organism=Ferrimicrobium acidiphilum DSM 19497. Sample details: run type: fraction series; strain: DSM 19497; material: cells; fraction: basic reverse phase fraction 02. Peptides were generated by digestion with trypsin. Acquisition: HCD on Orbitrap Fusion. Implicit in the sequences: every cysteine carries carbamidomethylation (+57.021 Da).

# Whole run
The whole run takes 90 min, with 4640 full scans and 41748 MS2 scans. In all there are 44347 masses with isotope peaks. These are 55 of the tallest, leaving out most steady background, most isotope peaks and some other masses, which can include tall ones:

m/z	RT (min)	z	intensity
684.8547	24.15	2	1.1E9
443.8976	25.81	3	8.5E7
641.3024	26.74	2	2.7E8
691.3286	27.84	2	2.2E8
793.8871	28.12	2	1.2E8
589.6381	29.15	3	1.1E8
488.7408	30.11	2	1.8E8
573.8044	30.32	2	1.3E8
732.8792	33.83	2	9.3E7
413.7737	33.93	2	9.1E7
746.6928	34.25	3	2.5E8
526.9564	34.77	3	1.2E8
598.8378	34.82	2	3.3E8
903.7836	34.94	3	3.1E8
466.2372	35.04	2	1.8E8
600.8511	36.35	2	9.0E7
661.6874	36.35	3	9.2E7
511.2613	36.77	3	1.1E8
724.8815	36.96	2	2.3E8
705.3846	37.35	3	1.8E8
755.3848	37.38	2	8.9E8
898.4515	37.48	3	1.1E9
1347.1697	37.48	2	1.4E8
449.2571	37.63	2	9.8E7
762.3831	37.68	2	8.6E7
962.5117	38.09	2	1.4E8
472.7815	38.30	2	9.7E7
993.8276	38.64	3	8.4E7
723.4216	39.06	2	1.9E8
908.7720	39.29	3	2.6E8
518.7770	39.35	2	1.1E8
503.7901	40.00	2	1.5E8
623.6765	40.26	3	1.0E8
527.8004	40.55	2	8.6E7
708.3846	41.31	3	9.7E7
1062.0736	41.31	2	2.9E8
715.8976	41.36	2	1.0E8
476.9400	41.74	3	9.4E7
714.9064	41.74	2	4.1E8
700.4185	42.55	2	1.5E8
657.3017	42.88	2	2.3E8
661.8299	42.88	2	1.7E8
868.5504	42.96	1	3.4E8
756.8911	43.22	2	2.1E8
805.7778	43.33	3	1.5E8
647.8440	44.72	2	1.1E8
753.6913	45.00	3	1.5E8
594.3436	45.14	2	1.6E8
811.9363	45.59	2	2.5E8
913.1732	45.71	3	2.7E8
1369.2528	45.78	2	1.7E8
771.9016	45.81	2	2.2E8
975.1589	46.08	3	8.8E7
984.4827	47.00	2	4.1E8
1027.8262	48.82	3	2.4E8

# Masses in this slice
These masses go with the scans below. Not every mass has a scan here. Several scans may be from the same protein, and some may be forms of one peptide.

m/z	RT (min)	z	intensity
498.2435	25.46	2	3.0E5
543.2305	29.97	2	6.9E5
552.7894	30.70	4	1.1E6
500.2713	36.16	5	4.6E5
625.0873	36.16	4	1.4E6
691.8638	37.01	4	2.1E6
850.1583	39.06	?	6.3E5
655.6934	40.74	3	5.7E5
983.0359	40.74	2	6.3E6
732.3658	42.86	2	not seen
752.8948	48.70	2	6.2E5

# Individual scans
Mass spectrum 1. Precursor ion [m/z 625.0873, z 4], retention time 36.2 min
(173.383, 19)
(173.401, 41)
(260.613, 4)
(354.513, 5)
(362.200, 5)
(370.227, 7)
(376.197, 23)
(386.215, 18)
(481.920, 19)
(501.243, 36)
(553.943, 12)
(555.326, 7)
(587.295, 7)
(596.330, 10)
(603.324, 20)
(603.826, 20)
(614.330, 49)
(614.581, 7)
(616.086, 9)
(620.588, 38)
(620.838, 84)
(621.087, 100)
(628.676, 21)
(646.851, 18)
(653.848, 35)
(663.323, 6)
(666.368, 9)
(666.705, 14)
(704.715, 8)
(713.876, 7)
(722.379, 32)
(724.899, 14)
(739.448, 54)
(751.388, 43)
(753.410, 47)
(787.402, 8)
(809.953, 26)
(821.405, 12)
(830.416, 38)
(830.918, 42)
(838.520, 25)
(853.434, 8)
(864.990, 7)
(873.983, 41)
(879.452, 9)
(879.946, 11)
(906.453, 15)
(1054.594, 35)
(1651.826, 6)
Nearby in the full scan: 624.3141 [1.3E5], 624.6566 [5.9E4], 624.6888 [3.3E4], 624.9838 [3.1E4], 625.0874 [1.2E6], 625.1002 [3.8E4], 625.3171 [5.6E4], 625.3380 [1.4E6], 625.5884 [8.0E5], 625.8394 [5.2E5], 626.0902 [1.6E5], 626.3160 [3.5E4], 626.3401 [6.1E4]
Best candidate: VRDLAALVSEHTGVGIQHLDNPR
Conf.: 99%
Protein: NAD dependent epimerase/dehydratase family protein (FEAC_10160, A0A0D8FYD1)
Peak annotations:
| m/z | ion |
|---|---|
| 370.227 | b7^2 |
| 376.197 | y6^2 |
| 386.215 | y3 |
| 481.920 | y13^3 |
| 501.243 | y4 |
| 553.943 | y15^3 |
| 555.326 | b5 |
| 596.330 | b11^2 |
| 603.324 | y11^2 |
| 603.826 | y11^2 M+1 |
| 614.330 | y5 |
| 620.588 | parent-H2O^4 |
| 620.838 | parent-NH3^4 |
| 621.087 | parent-NH3^4 M+1 |
| 628.676 | b18^3 |
| 646.851 | b12^2 |
| 653.848 | y12^2 |
| 666.368 | b19^3 |
| 666.705 | b19^3 M+1 |
| 704.715 | b20^3 |
| 722.379 | y13^2 |
| 724.899 | b14^2 |
| 739.448 | b7 |
| 751.388 | y6 |
| 753.410 | b15^2 |
| 809.953 | b16^2 |
| 821.405 | y15-H2O^2 |
| 830.416 | y15^2 |
| 830.918 | y15^2 M+1 |
| 838.520 | b8 |
| 873.983 | b17^2 |
| 879.452 | y7 |
| 879.946 | y16^2 |
| 1054.594 | b10 |

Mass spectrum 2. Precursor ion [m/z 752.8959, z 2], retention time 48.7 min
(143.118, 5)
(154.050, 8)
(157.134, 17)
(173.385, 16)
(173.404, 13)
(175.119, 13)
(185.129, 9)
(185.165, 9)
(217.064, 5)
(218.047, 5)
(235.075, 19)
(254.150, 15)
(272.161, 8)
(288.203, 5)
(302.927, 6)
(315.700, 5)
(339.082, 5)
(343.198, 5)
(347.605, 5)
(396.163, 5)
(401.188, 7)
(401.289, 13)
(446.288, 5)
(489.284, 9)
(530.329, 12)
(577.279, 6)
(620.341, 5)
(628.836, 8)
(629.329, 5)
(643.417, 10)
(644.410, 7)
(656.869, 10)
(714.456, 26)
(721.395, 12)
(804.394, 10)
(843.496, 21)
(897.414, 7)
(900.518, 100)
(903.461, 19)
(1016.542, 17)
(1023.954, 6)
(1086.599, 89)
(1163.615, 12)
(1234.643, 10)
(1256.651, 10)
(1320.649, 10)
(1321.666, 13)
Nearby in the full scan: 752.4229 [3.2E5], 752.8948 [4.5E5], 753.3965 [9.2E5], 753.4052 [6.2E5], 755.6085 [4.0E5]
Best candidate: ALSM[+15.9949]WGEALELLR
Conf.: 99%
Protein: Pup--protein ligase (pafA, A0A0D8FXC5)
Peak annotations:
| m/z | ion |
|---|---|
| 157.134 | a2 |
| 175.119 | y1 |
| 185.129 | b2 |
| 217.064 | SM[+15.9949]-H2O internal |
| 235.075 | SM[+15.9949] internal |
| 254.150 | b3-H2O |
| 272.161 | b3 |
| 288.203 | y2 |
| 401.188 | b4-H2O |
| 401.289 | y3 |
| 530.329 | y4 |
| 643.417 | y5 |
| 714.456 | y6 |
| 843.496 | y7 |
| 900.518 | y8 |
| 1086.599 | y9 |
| 1320.649 | y11 |
Another precursor seems to contribute: GITAFLVEADWGVK, charge 2, m/z 753.40; its peaks: b4 343.198, y4 489.284, y7 804.394, y8 903.461, y9 1016.542, y10 1163.615, y11 1234.643

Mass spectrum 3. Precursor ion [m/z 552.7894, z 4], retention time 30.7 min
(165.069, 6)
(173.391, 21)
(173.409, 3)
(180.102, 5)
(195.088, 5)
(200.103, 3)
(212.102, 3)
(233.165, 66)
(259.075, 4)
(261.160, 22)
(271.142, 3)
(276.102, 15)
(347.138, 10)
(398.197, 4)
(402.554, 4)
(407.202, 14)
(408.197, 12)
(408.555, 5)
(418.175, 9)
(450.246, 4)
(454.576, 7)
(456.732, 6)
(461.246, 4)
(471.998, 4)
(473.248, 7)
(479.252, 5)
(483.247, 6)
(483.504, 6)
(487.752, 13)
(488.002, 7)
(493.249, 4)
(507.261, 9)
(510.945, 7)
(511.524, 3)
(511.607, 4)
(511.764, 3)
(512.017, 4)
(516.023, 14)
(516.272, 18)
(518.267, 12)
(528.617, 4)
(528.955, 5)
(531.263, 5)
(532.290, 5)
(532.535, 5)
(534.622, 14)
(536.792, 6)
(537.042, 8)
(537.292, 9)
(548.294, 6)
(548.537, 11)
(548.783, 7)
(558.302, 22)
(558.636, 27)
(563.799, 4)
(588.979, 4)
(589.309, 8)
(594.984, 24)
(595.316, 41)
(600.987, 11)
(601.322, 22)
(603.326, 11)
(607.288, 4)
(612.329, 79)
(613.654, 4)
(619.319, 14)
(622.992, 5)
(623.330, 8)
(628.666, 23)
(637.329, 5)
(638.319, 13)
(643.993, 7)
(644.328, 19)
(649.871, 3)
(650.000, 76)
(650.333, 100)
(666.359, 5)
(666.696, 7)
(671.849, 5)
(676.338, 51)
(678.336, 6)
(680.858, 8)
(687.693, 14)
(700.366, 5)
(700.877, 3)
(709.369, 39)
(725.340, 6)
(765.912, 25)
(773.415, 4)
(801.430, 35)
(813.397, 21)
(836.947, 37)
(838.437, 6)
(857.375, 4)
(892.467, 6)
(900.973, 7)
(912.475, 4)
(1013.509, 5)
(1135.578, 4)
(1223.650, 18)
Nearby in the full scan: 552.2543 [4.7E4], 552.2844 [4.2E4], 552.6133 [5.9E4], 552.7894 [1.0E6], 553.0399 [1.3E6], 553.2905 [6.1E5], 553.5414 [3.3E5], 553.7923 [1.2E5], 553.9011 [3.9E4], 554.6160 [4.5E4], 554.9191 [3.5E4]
Best candidate: FLM[+15.9949]QAAIGHPLTVHGTGGQTR
Conf.: 99%
Protein: NAD dependent epimerase/dehydratase family protein (FEAC_10160, A0A0D8FYD1)
Peak annotations:
| m/z | ion |
|---|---|
| 195.088 | GH internal |
| 200.103 | QA internal |
| 233.165 | a2 |
| 261.160 | b2 |
| 271.142 | QAA internal |
| 276.102 | M[+15.9949]Q internal |
| 347.138 | M[+15.9949]QA internal |
| 398.197 | y8-H2O^2 |
| 407.202 | y8^2 |
| 408.197 | b3 |
| 408.555 | y12^3 |
| 418.175 | M[+15.9949]QAA internal |
| 456.732 | y9^2 |
| 461.246 | y4 |
| 473.248 | y14^3 |
| 487.752 | y19^4 |
| 488.002 | y19^4 M+1 |
| 493.249 | b9^2 |
| 507.261 | y10^2 |
| 510.945 | y15^3 |
| 511.607 | b14^3 |
| 516.023 | y20^4 |
| 516.272 | y20^4 M+1 |
| 518.267 | y5 |
| 534.622 | y16^3 |
| 536.792 | parent-CH4SO^4 |
| 537.042 | parent-CH4SO^4 M+1 |
| 537.292 | parent-CH4SO^4 M+2 |
| 548.537 | parent-NH3^4 |
| 548.783 | parent-NH3^4 M+1 |
| 558.302 | y17^3 |
| 558.636 | y17^3 M+1 |
| 563.799 | y11^2 |
| 589.309 | b11-H2O^2 |
| 600.987 | y18^3 |
| 601.322 | y18^3 M+1 |
| 603.326 | y12-H2O^2 |
| 607.288 | b5 |
| 612.329 | y12^2 |
| 619.319 | y6 |
| 650.000 | y19^3 |
| 650.333 | a6 |
| 671.849 | y13-H2O^2 |
| 676.338 | y7 |
| 678.336 | b6 |
| 680.858 | y13^2 |
| 687.693 | y20^3 |
| 700.366 | y14-H2O^2 |
| 709.369 | y14^2 |
| 765.912 | y15^2 |
| 801.430 | y16^2 |
| 813.397 | y8 |
| 836.947 | y17^2 |
| 892.467 | y18-NH3^2 |
| 900.973 | y18^2 |
| 912.475 | y9 |
| 1013.509 | y10 |
| 1223.650 | y12 |

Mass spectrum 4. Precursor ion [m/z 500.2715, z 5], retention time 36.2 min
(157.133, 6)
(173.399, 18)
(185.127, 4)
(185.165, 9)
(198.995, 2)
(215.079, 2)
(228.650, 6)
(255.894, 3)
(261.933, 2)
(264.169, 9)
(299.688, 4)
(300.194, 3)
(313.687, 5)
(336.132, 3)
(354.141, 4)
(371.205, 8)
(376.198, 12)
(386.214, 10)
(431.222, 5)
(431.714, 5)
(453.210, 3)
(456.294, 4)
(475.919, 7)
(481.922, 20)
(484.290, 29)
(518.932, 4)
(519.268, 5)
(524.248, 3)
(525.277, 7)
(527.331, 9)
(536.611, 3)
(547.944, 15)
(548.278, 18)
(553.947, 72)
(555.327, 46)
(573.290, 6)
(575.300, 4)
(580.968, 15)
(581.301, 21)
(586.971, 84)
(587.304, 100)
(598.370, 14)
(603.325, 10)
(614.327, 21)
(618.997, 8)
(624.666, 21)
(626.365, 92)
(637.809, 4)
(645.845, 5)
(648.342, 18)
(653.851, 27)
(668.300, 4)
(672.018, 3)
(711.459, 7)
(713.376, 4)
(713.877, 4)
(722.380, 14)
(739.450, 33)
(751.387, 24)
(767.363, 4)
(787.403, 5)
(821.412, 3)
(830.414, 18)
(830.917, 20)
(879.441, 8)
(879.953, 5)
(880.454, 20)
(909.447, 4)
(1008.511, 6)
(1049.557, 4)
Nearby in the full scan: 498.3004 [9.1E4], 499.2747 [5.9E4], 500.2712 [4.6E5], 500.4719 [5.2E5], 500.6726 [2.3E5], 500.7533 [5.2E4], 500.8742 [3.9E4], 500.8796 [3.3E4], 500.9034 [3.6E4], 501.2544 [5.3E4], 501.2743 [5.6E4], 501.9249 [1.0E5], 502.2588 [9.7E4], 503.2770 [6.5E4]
Same neutral mass as scan 1, at another charge and at about the same time. Recurring here: that scan's y7, y11^2, y12^2, y13^2, y13^3, y15^2, y15^3 and y16^2.
Best candidate: VRDLAALVSEHTGVGIQHLDNPR
Conf.: 99%
Protein: NAD dependent epimerase/dehydratase family protein (FEAC_10160, A0A0D8FYD1)
Peak annotations:
| m/z | ion |
|---|---|
| 157.133 | LA-CO internal |
| 185.127 | LA internal |
| 300.194 | LVS internal |
| 313.687 | b6^2 |
| 336.132 | SEH-H2O internal |
| 354.141 | SEH internal |
| 371.205 | b3 |
| 376.198 | y6^2 |
| 386.214 | y3 |
| 431.222 | y7-H2O^2 |
| 431.714 | y7-NH3^2 |
| 453.210 | VSEH internal |
| 456.294 | a4 |
| 481.922 | y13^3 |
| 484.290 | b4 |
| 525.277 | y9^2 |
| 527.331 | a5 |
| 553.947 | y15^3 |
| 555.327 | b5 |
| 586.971 | y16^3 |
| 587.304 | y16^3 M+1 |
| 598.370 | a6 |
| 603.325 | y11^2 |
| 614.327 | y5 |
| 624.666 | y17^3 |
| 626.365 | b6 |
| 648.342 | y18^3 |
| 653.851 | y12^2 |
| 672.018 | y19^3 |
| 713.376 | y13-H2O^2 |
| 713.877 | y13-H2O^2 M+1 |
| 722.380 | y13^2 |
| 739.450 | b7 |
| 751.387 | y6 |
| 821.412 | y15-H2O^2 |
| 830.414 | y15^2 |
| 830.917 | y15^2 M+1 |
| 879.441 | y7 |
| 879.953 | y16^2 |
| 1049.557 | y9 |

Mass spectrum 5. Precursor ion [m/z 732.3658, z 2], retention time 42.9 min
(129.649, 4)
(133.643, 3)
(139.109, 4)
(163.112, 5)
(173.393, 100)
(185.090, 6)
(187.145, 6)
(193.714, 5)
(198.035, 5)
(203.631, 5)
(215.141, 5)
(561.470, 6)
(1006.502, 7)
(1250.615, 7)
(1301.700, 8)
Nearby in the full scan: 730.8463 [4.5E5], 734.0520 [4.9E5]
Best candidate: TLDQLM[+15.9949]FAFYAK
Conf.: 60%
Protein: NAD dependent epimerase/dehydratase family protein (FEAC_10160, A0A0D8FYD1), if the peptide is right
Peak annotations:
| m/z | ion |
|---|---|
| 187.145 | a2 |
| 215.141 | b2 |
| 1006.502 | y8 |

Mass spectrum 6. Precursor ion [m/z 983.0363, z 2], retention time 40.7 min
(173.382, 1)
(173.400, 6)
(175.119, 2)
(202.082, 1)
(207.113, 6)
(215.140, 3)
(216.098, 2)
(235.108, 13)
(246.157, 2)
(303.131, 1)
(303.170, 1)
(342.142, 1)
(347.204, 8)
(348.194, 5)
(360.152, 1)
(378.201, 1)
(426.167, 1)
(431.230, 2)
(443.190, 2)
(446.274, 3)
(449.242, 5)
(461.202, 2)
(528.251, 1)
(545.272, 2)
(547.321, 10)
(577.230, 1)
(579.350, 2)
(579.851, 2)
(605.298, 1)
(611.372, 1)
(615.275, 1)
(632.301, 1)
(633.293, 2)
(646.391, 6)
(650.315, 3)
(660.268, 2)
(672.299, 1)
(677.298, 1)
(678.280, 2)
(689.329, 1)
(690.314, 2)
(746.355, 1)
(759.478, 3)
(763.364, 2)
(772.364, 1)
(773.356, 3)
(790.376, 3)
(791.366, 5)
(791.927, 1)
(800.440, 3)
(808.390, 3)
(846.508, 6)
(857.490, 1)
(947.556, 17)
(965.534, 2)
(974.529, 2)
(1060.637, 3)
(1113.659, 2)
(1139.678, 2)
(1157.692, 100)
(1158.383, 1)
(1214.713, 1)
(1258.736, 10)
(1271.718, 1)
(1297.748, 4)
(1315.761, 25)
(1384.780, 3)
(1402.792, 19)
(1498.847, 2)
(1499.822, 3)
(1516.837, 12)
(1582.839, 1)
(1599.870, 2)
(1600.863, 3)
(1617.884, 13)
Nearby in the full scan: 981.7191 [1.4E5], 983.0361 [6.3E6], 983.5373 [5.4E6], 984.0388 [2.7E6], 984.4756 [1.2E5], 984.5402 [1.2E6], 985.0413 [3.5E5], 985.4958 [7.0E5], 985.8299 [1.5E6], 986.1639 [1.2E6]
Best candidate: AYITNSGTPITSLVTVTAR
Conf.: 99%
Protein: Acyl-CoA dehydrogenase (mmgC1, A0A0D8FYY9)
Peak annotations:
| m/z | ion |
|---|---|
| 175.119 | y1 |
| 202.082 | NS internal |
| 207.113 | a2 |
| 215.140 | IT internal |
| 216.098 | TN internal |
| 235.108 | b2 |
| 246.157 | y2 |
| 303.131 | TNS internal |
| 347.204 | y3 |
| 348.194 | b3 |
| 360.152 | TNSG internal |
| 378.201 | YIT internal |
| 431.230 | b4-H2O |
| 446.274 | y4 |
| 449.242 | b4 |
| 545.272 | b5-H2O |
| 547.321 | y5 |
| 579.350 | y11^2 |
| 579.851 | y11^2 M+1 |
| 632.301 | b6-H2O |
| 633.293 | b6-NH3 |
| 646.391 | y6 |
| 650.315 | b6 |
| 689.329 | b7-H2O |
| 690.314 | b7-NH3 |
| 759.478 | y7 |
| 790.376 | b8-H2O |
| 791.366 | b8-NH3 |
| 800.440 | y16-H2O^2 |
| 808.390 | b8 |
| 846.508 | y8 |
| 947.556 | y9 |
| 974.529 | parent-NH3^2 |
| 1060.637 | y10 |
| 1139.678 | y11-H2O |
| 1157.692 | y11 |
| 1258.736 | y12 |
| 1297.748 | y13-H2O |
| 1315.761 | y13 |
| 1384.780 | y14-H2O |
| 1402.792 | y14 |
| 1499.822 | y15-NH3 |
| 1516.837 | y15 |
| 1599.870 | y16-H2O |
| 1600.863 | b16-H2O |
| 1617.884 | y16 |

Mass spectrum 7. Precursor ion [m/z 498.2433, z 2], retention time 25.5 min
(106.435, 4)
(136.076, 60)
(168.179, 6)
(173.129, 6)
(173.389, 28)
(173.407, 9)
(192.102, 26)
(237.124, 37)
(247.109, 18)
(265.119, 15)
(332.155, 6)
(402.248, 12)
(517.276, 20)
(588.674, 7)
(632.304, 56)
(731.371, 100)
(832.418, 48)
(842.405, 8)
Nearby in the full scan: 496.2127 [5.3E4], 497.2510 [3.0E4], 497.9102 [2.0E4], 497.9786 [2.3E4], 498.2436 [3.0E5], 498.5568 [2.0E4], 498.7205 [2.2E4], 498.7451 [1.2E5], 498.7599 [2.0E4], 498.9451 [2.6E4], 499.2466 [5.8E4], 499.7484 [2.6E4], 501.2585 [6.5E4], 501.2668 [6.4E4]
Best candidate: YTVDN[+0.9840]NIR
Conf.: 95%
Protein: NAD dependent epimerase/dehydratase family protein (FEAC_10160, A0A0D8FYD1)
Peak annotations:
| m/z | ion |
|---|---|
| 136.076 | Imm-Y |
| 237.124 | a2 |
| 247.109 | b2-H2O |
| 265.119 | b2 |
| 402.248 | y3 |
| 517.276 | y4 |
| 632.304 | y5 |
| 731.371 | y6 |
| 832.418 | y7 |

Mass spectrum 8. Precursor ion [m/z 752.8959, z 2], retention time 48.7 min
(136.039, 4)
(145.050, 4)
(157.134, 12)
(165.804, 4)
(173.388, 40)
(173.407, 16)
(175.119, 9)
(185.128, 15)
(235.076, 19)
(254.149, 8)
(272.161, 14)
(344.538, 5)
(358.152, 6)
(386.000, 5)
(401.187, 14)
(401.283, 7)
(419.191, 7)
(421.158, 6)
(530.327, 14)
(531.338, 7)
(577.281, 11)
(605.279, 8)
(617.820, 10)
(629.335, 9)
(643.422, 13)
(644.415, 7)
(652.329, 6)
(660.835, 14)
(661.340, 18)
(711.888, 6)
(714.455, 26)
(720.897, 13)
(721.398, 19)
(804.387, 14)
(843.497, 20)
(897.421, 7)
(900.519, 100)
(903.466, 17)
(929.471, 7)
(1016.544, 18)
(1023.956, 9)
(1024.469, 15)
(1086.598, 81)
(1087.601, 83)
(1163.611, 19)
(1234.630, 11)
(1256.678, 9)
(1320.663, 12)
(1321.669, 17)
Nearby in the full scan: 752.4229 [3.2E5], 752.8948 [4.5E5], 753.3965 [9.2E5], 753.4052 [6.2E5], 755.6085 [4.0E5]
Same precursor as scan 2 and at about the same time. The peaks in common include scan 2's y3, y4, y5, y6, y7, y8, y9 and y11.
Best candidate: ALSM[+15.9949]WGEALELLR
Conf.: 99%
Protein: Pup--protein ligase (pafA, A0A0D8FXC5)
Peak annotations:
| m/z | ion |
|---|---|
| 157.134 | a2 |
| 175.119 | y1 |
| 185.128 | b2 |
| 235.076 | SM[+15.9949] internal |
| 254.149 | b3-H2O |
| 272.161 | b3 |
| 401.187 | b4-H2O |
| 401.283 | y3 |
| 419.191 | b4 |
| 421.158 | SM[+15.9949]W internal |
| 530.327 | y4 |
| 577.281 | a5 |
| 605.279 | b5 |
| 643.422 | y5 |
| 652.329 | y11-NH3^2 |
| 660.835 | y11^2 |
| 661.340 | y11^2 M+1 |
| 714.455 | y6 |
| 720.897 | parent-CH4SO^2 |
| 721.398 | parent-CH4SO^2 M+1 |
| 843.497 | y7 |
| 900.519 | y8 |
| 1086.598 | y9 |
| 1087.601 | y9 M+1 |
| 1320.663 | y11 |
| 1321.669 | y11 M+1 |

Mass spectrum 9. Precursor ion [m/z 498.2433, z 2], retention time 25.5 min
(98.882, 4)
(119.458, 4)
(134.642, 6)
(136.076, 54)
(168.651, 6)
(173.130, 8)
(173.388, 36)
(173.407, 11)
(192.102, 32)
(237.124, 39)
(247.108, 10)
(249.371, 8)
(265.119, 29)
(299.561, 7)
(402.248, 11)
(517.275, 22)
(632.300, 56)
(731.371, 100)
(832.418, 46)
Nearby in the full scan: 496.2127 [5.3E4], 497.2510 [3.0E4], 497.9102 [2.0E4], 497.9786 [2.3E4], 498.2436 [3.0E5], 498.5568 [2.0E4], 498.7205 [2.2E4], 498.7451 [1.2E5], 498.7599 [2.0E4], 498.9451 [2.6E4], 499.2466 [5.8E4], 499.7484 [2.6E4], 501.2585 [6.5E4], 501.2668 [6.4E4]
Same precursor as scan 7 and at about the same time. Recurring here: scan 7's b2, y3, y4, y5, y6 and y7.
Best candidate: YTVDN[+0.9840]NIR
Conf.: 95%
Protein: NAD dependent epimerase/dehydratase family protein (FEAC_10160, A0A0D8FYD1)
Peak annotations:
| m/z | ion |
|---|---|
| 136.076 | Imm-Y |
| 237.124 | a2 |
| 247.108 | b2-H2O |
| 265.119 | b2 |
| 402.248 | y3 |
| 517.275 | y4 |
| 632.300 | y5 |
| 731.371 | y6 |
| 832.418 | y7 |

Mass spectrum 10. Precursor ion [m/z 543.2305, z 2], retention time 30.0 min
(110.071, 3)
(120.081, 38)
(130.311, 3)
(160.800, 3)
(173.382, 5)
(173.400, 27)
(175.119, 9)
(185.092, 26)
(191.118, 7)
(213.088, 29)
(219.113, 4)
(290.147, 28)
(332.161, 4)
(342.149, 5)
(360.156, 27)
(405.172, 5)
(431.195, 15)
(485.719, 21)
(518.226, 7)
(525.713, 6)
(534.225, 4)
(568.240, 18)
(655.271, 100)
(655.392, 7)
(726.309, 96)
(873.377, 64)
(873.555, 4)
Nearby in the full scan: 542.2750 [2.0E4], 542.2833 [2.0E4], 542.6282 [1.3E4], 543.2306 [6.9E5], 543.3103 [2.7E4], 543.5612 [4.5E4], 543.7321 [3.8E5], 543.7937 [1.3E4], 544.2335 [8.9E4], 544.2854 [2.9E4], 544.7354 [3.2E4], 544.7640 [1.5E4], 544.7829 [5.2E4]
Best candidate: DPFASYDDR
Conf.: 99%
Protein: Pup--protein ligase (pafA, A0A0D8FXC5)
Peak annotations:
| m/z | ion |
|---|---|
| 120.081 | Imm-F |
| 175.119 | y1 |
| 185.092 | a2 |
| 191.118 | FA-CO internal |
| 213.088 | b2 |
| 219.113 | FA internal |
| 290.147 | y2 |
| 332.161 | a3 |
| 342.149 | b3-H2O |
| 360.156 | b3 |
| 405.172 | y3 |
| 431.195 | b4 |
| 485.719 | y8^2 |
| 518.226 | b5 |
| 534.225 | parent-H2O^2 |
| 568.240 | y4 |
| 655.271 | y5 |
| 726.309 | y6 |
| 873.377 | y7 |

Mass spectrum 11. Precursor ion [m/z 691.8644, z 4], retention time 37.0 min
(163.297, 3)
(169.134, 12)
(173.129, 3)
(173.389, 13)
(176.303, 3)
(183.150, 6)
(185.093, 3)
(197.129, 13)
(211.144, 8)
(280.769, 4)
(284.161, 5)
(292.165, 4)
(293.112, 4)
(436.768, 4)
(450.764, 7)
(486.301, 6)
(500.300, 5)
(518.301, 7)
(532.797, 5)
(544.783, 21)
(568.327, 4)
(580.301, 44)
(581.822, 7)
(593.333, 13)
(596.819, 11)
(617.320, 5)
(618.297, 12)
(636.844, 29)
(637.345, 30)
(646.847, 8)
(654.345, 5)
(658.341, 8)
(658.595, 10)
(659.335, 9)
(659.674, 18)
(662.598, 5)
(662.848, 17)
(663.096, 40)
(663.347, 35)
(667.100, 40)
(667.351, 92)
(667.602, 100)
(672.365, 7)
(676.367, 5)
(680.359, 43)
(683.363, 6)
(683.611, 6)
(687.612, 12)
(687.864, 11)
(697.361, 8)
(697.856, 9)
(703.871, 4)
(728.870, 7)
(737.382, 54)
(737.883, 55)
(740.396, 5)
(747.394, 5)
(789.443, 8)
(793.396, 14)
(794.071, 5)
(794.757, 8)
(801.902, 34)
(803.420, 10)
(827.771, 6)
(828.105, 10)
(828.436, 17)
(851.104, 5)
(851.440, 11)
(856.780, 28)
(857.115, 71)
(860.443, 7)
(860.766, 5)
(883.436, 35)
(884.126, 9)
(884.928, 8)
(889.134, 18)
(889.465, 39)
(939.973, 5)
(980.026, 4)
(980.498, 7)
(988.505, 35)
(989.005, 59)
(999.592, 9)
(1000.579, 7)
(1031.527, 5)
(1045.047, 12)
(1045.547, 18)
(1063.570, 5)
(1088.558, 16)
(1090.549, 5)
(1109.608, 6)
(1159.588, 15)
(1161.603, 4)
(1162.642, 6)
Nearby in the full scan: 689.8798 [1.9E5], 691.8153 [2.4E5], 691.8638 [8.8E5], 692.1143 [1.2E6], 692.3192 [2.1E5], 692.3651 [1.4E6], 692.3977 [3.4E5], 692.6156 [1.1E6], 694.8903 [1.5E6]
Best candidate: VPSTYKLPLYENSLAGGSLRPVCDK
Conf.: 99%
Protein: Periplasmic binding protein domain-containing protein (FEAC_28220, A0A0D8FQN3)
Peak annotations:
| m/z | ion |
|---|---|
| 169.134 | a2 |
| 183.150 | LP-CO internal |
| 185.093 | PS internal |
| 197.129 | b2 |
| 211.144 | LP internal |
| 284.161 | b3 |
| 292.165 | YK internal |
| 293.112 | YE internal |
| 500.300 | b9^2 |
| 544.783 | y10^2 |
| 580.301 | y11^2 |
| 581.822 | b10^2 |
| 618.297 | y5 |
| 636.844 | y12^2 |
| 637.345 | b11-H2O^2 |
| 659.335 | y18^3 |
| 659.674 | y18^3 M+1 |
| 667.100 | y24^4 |
| 667.351 | y24^4 M+1 |
| 667.602 | y24^4 M+2 |
| 676.367 | b6 |
| 680.359 | y13^2 |
| 687.612 | parent-NH3^4 |
| 687.864 | parent-NH3^4 M+1 |
| 728.870 | y14-NH3^2 |
| 737.382 | y14^2 |
| 737.883 | b13-H2O^2 |
| 789.443 | b7 |
| 793.396 | y15-NH3^2 |
| 801.902 | y15^2 |
| 827.771 | y22^3 |
| 828.105 | y22^3 M+1 |
| 828.436 | y22^3 M+2 |
| 856.780 | y23^3 |
| 857.115 | y23^3 M+1 |
| 883.436 | y16^2 |
| 889.134 | y24^3 |
| 889.465 | y24^3 M+1 |
| 939.973 | y17^2 |
| 988.505 | y18^2 |
| 989.005 | y18^2 M+1 |
| 999.592 | b9 |
| 1031.527 | y9 |
| 1045.047 | y19^2 |
| 1045.547 | y19^2 M+1 |
| 1088.558 | y10 |
| 1159.588 | y11 |
| 1162.642 | b10 |

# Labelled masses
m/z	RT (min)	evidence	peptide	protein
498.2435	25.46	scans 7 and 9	YTVDN[+0.9840]NIR	NAD dependent epimerase/dehydratase family protein (A0A0D8FYD1)
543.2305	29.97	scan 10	DPFASYDDR	pafA
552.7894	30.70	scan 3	FLM[+15.9949]QAAIGHPLTVHGTGGQTR	NAD dependent epimerase/dehydratase family protein (A0A0D8FYD1)
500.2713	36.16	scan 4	VRDLAALVSEHTGVGIQHLDNPR	NAD dependent epimerase/dehydratase family protein (A0A0D8FYD1)
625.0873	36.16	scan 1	VRDLAALVSEHTGVGIQHLDNPR	NAD dependent epimerase/dehydratase family protein (A0A0D8FYD1)
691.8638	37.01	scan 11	VPSTYKLPLYENSLAGGSLRPVCDK	Periplasmic binding protein domain-containing protein (A0A0D8FQN3)
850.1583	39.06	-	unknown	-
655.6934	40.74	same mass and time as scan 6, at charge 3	AYITNSGTPITSLVTVTAR	mmgC1
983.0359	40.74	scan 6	AYITNSGTPITSLVTVTAR	mmgC1
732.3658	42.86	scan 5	TLDQLM[+15.9949]FAFYAK (uncertain)	NAD dependent epimerase/dehydratase family protein (A0A0D8FYD1), if the peptide is right
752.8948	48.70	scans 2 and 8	ALSM[+15.9949]WGEALELLR	pafA

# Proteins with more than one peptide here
- Scans 1, 3, 4, 7 and 9: 3 peptides of NAD dependent epimerase/dehydratase family protein (FEAC_10160, A0A0D8FYD1). These scans cover residues 88-95, 223-243 and 281-303 of its 365 residues. Scan 5 may belong here too.
- Scans 2, 8 and 10: 2 peptides of Pup--protein ligase (pafA, A0A0D8FXC5). These scans cover residues 308-320 and 441-449 of its 457 residues.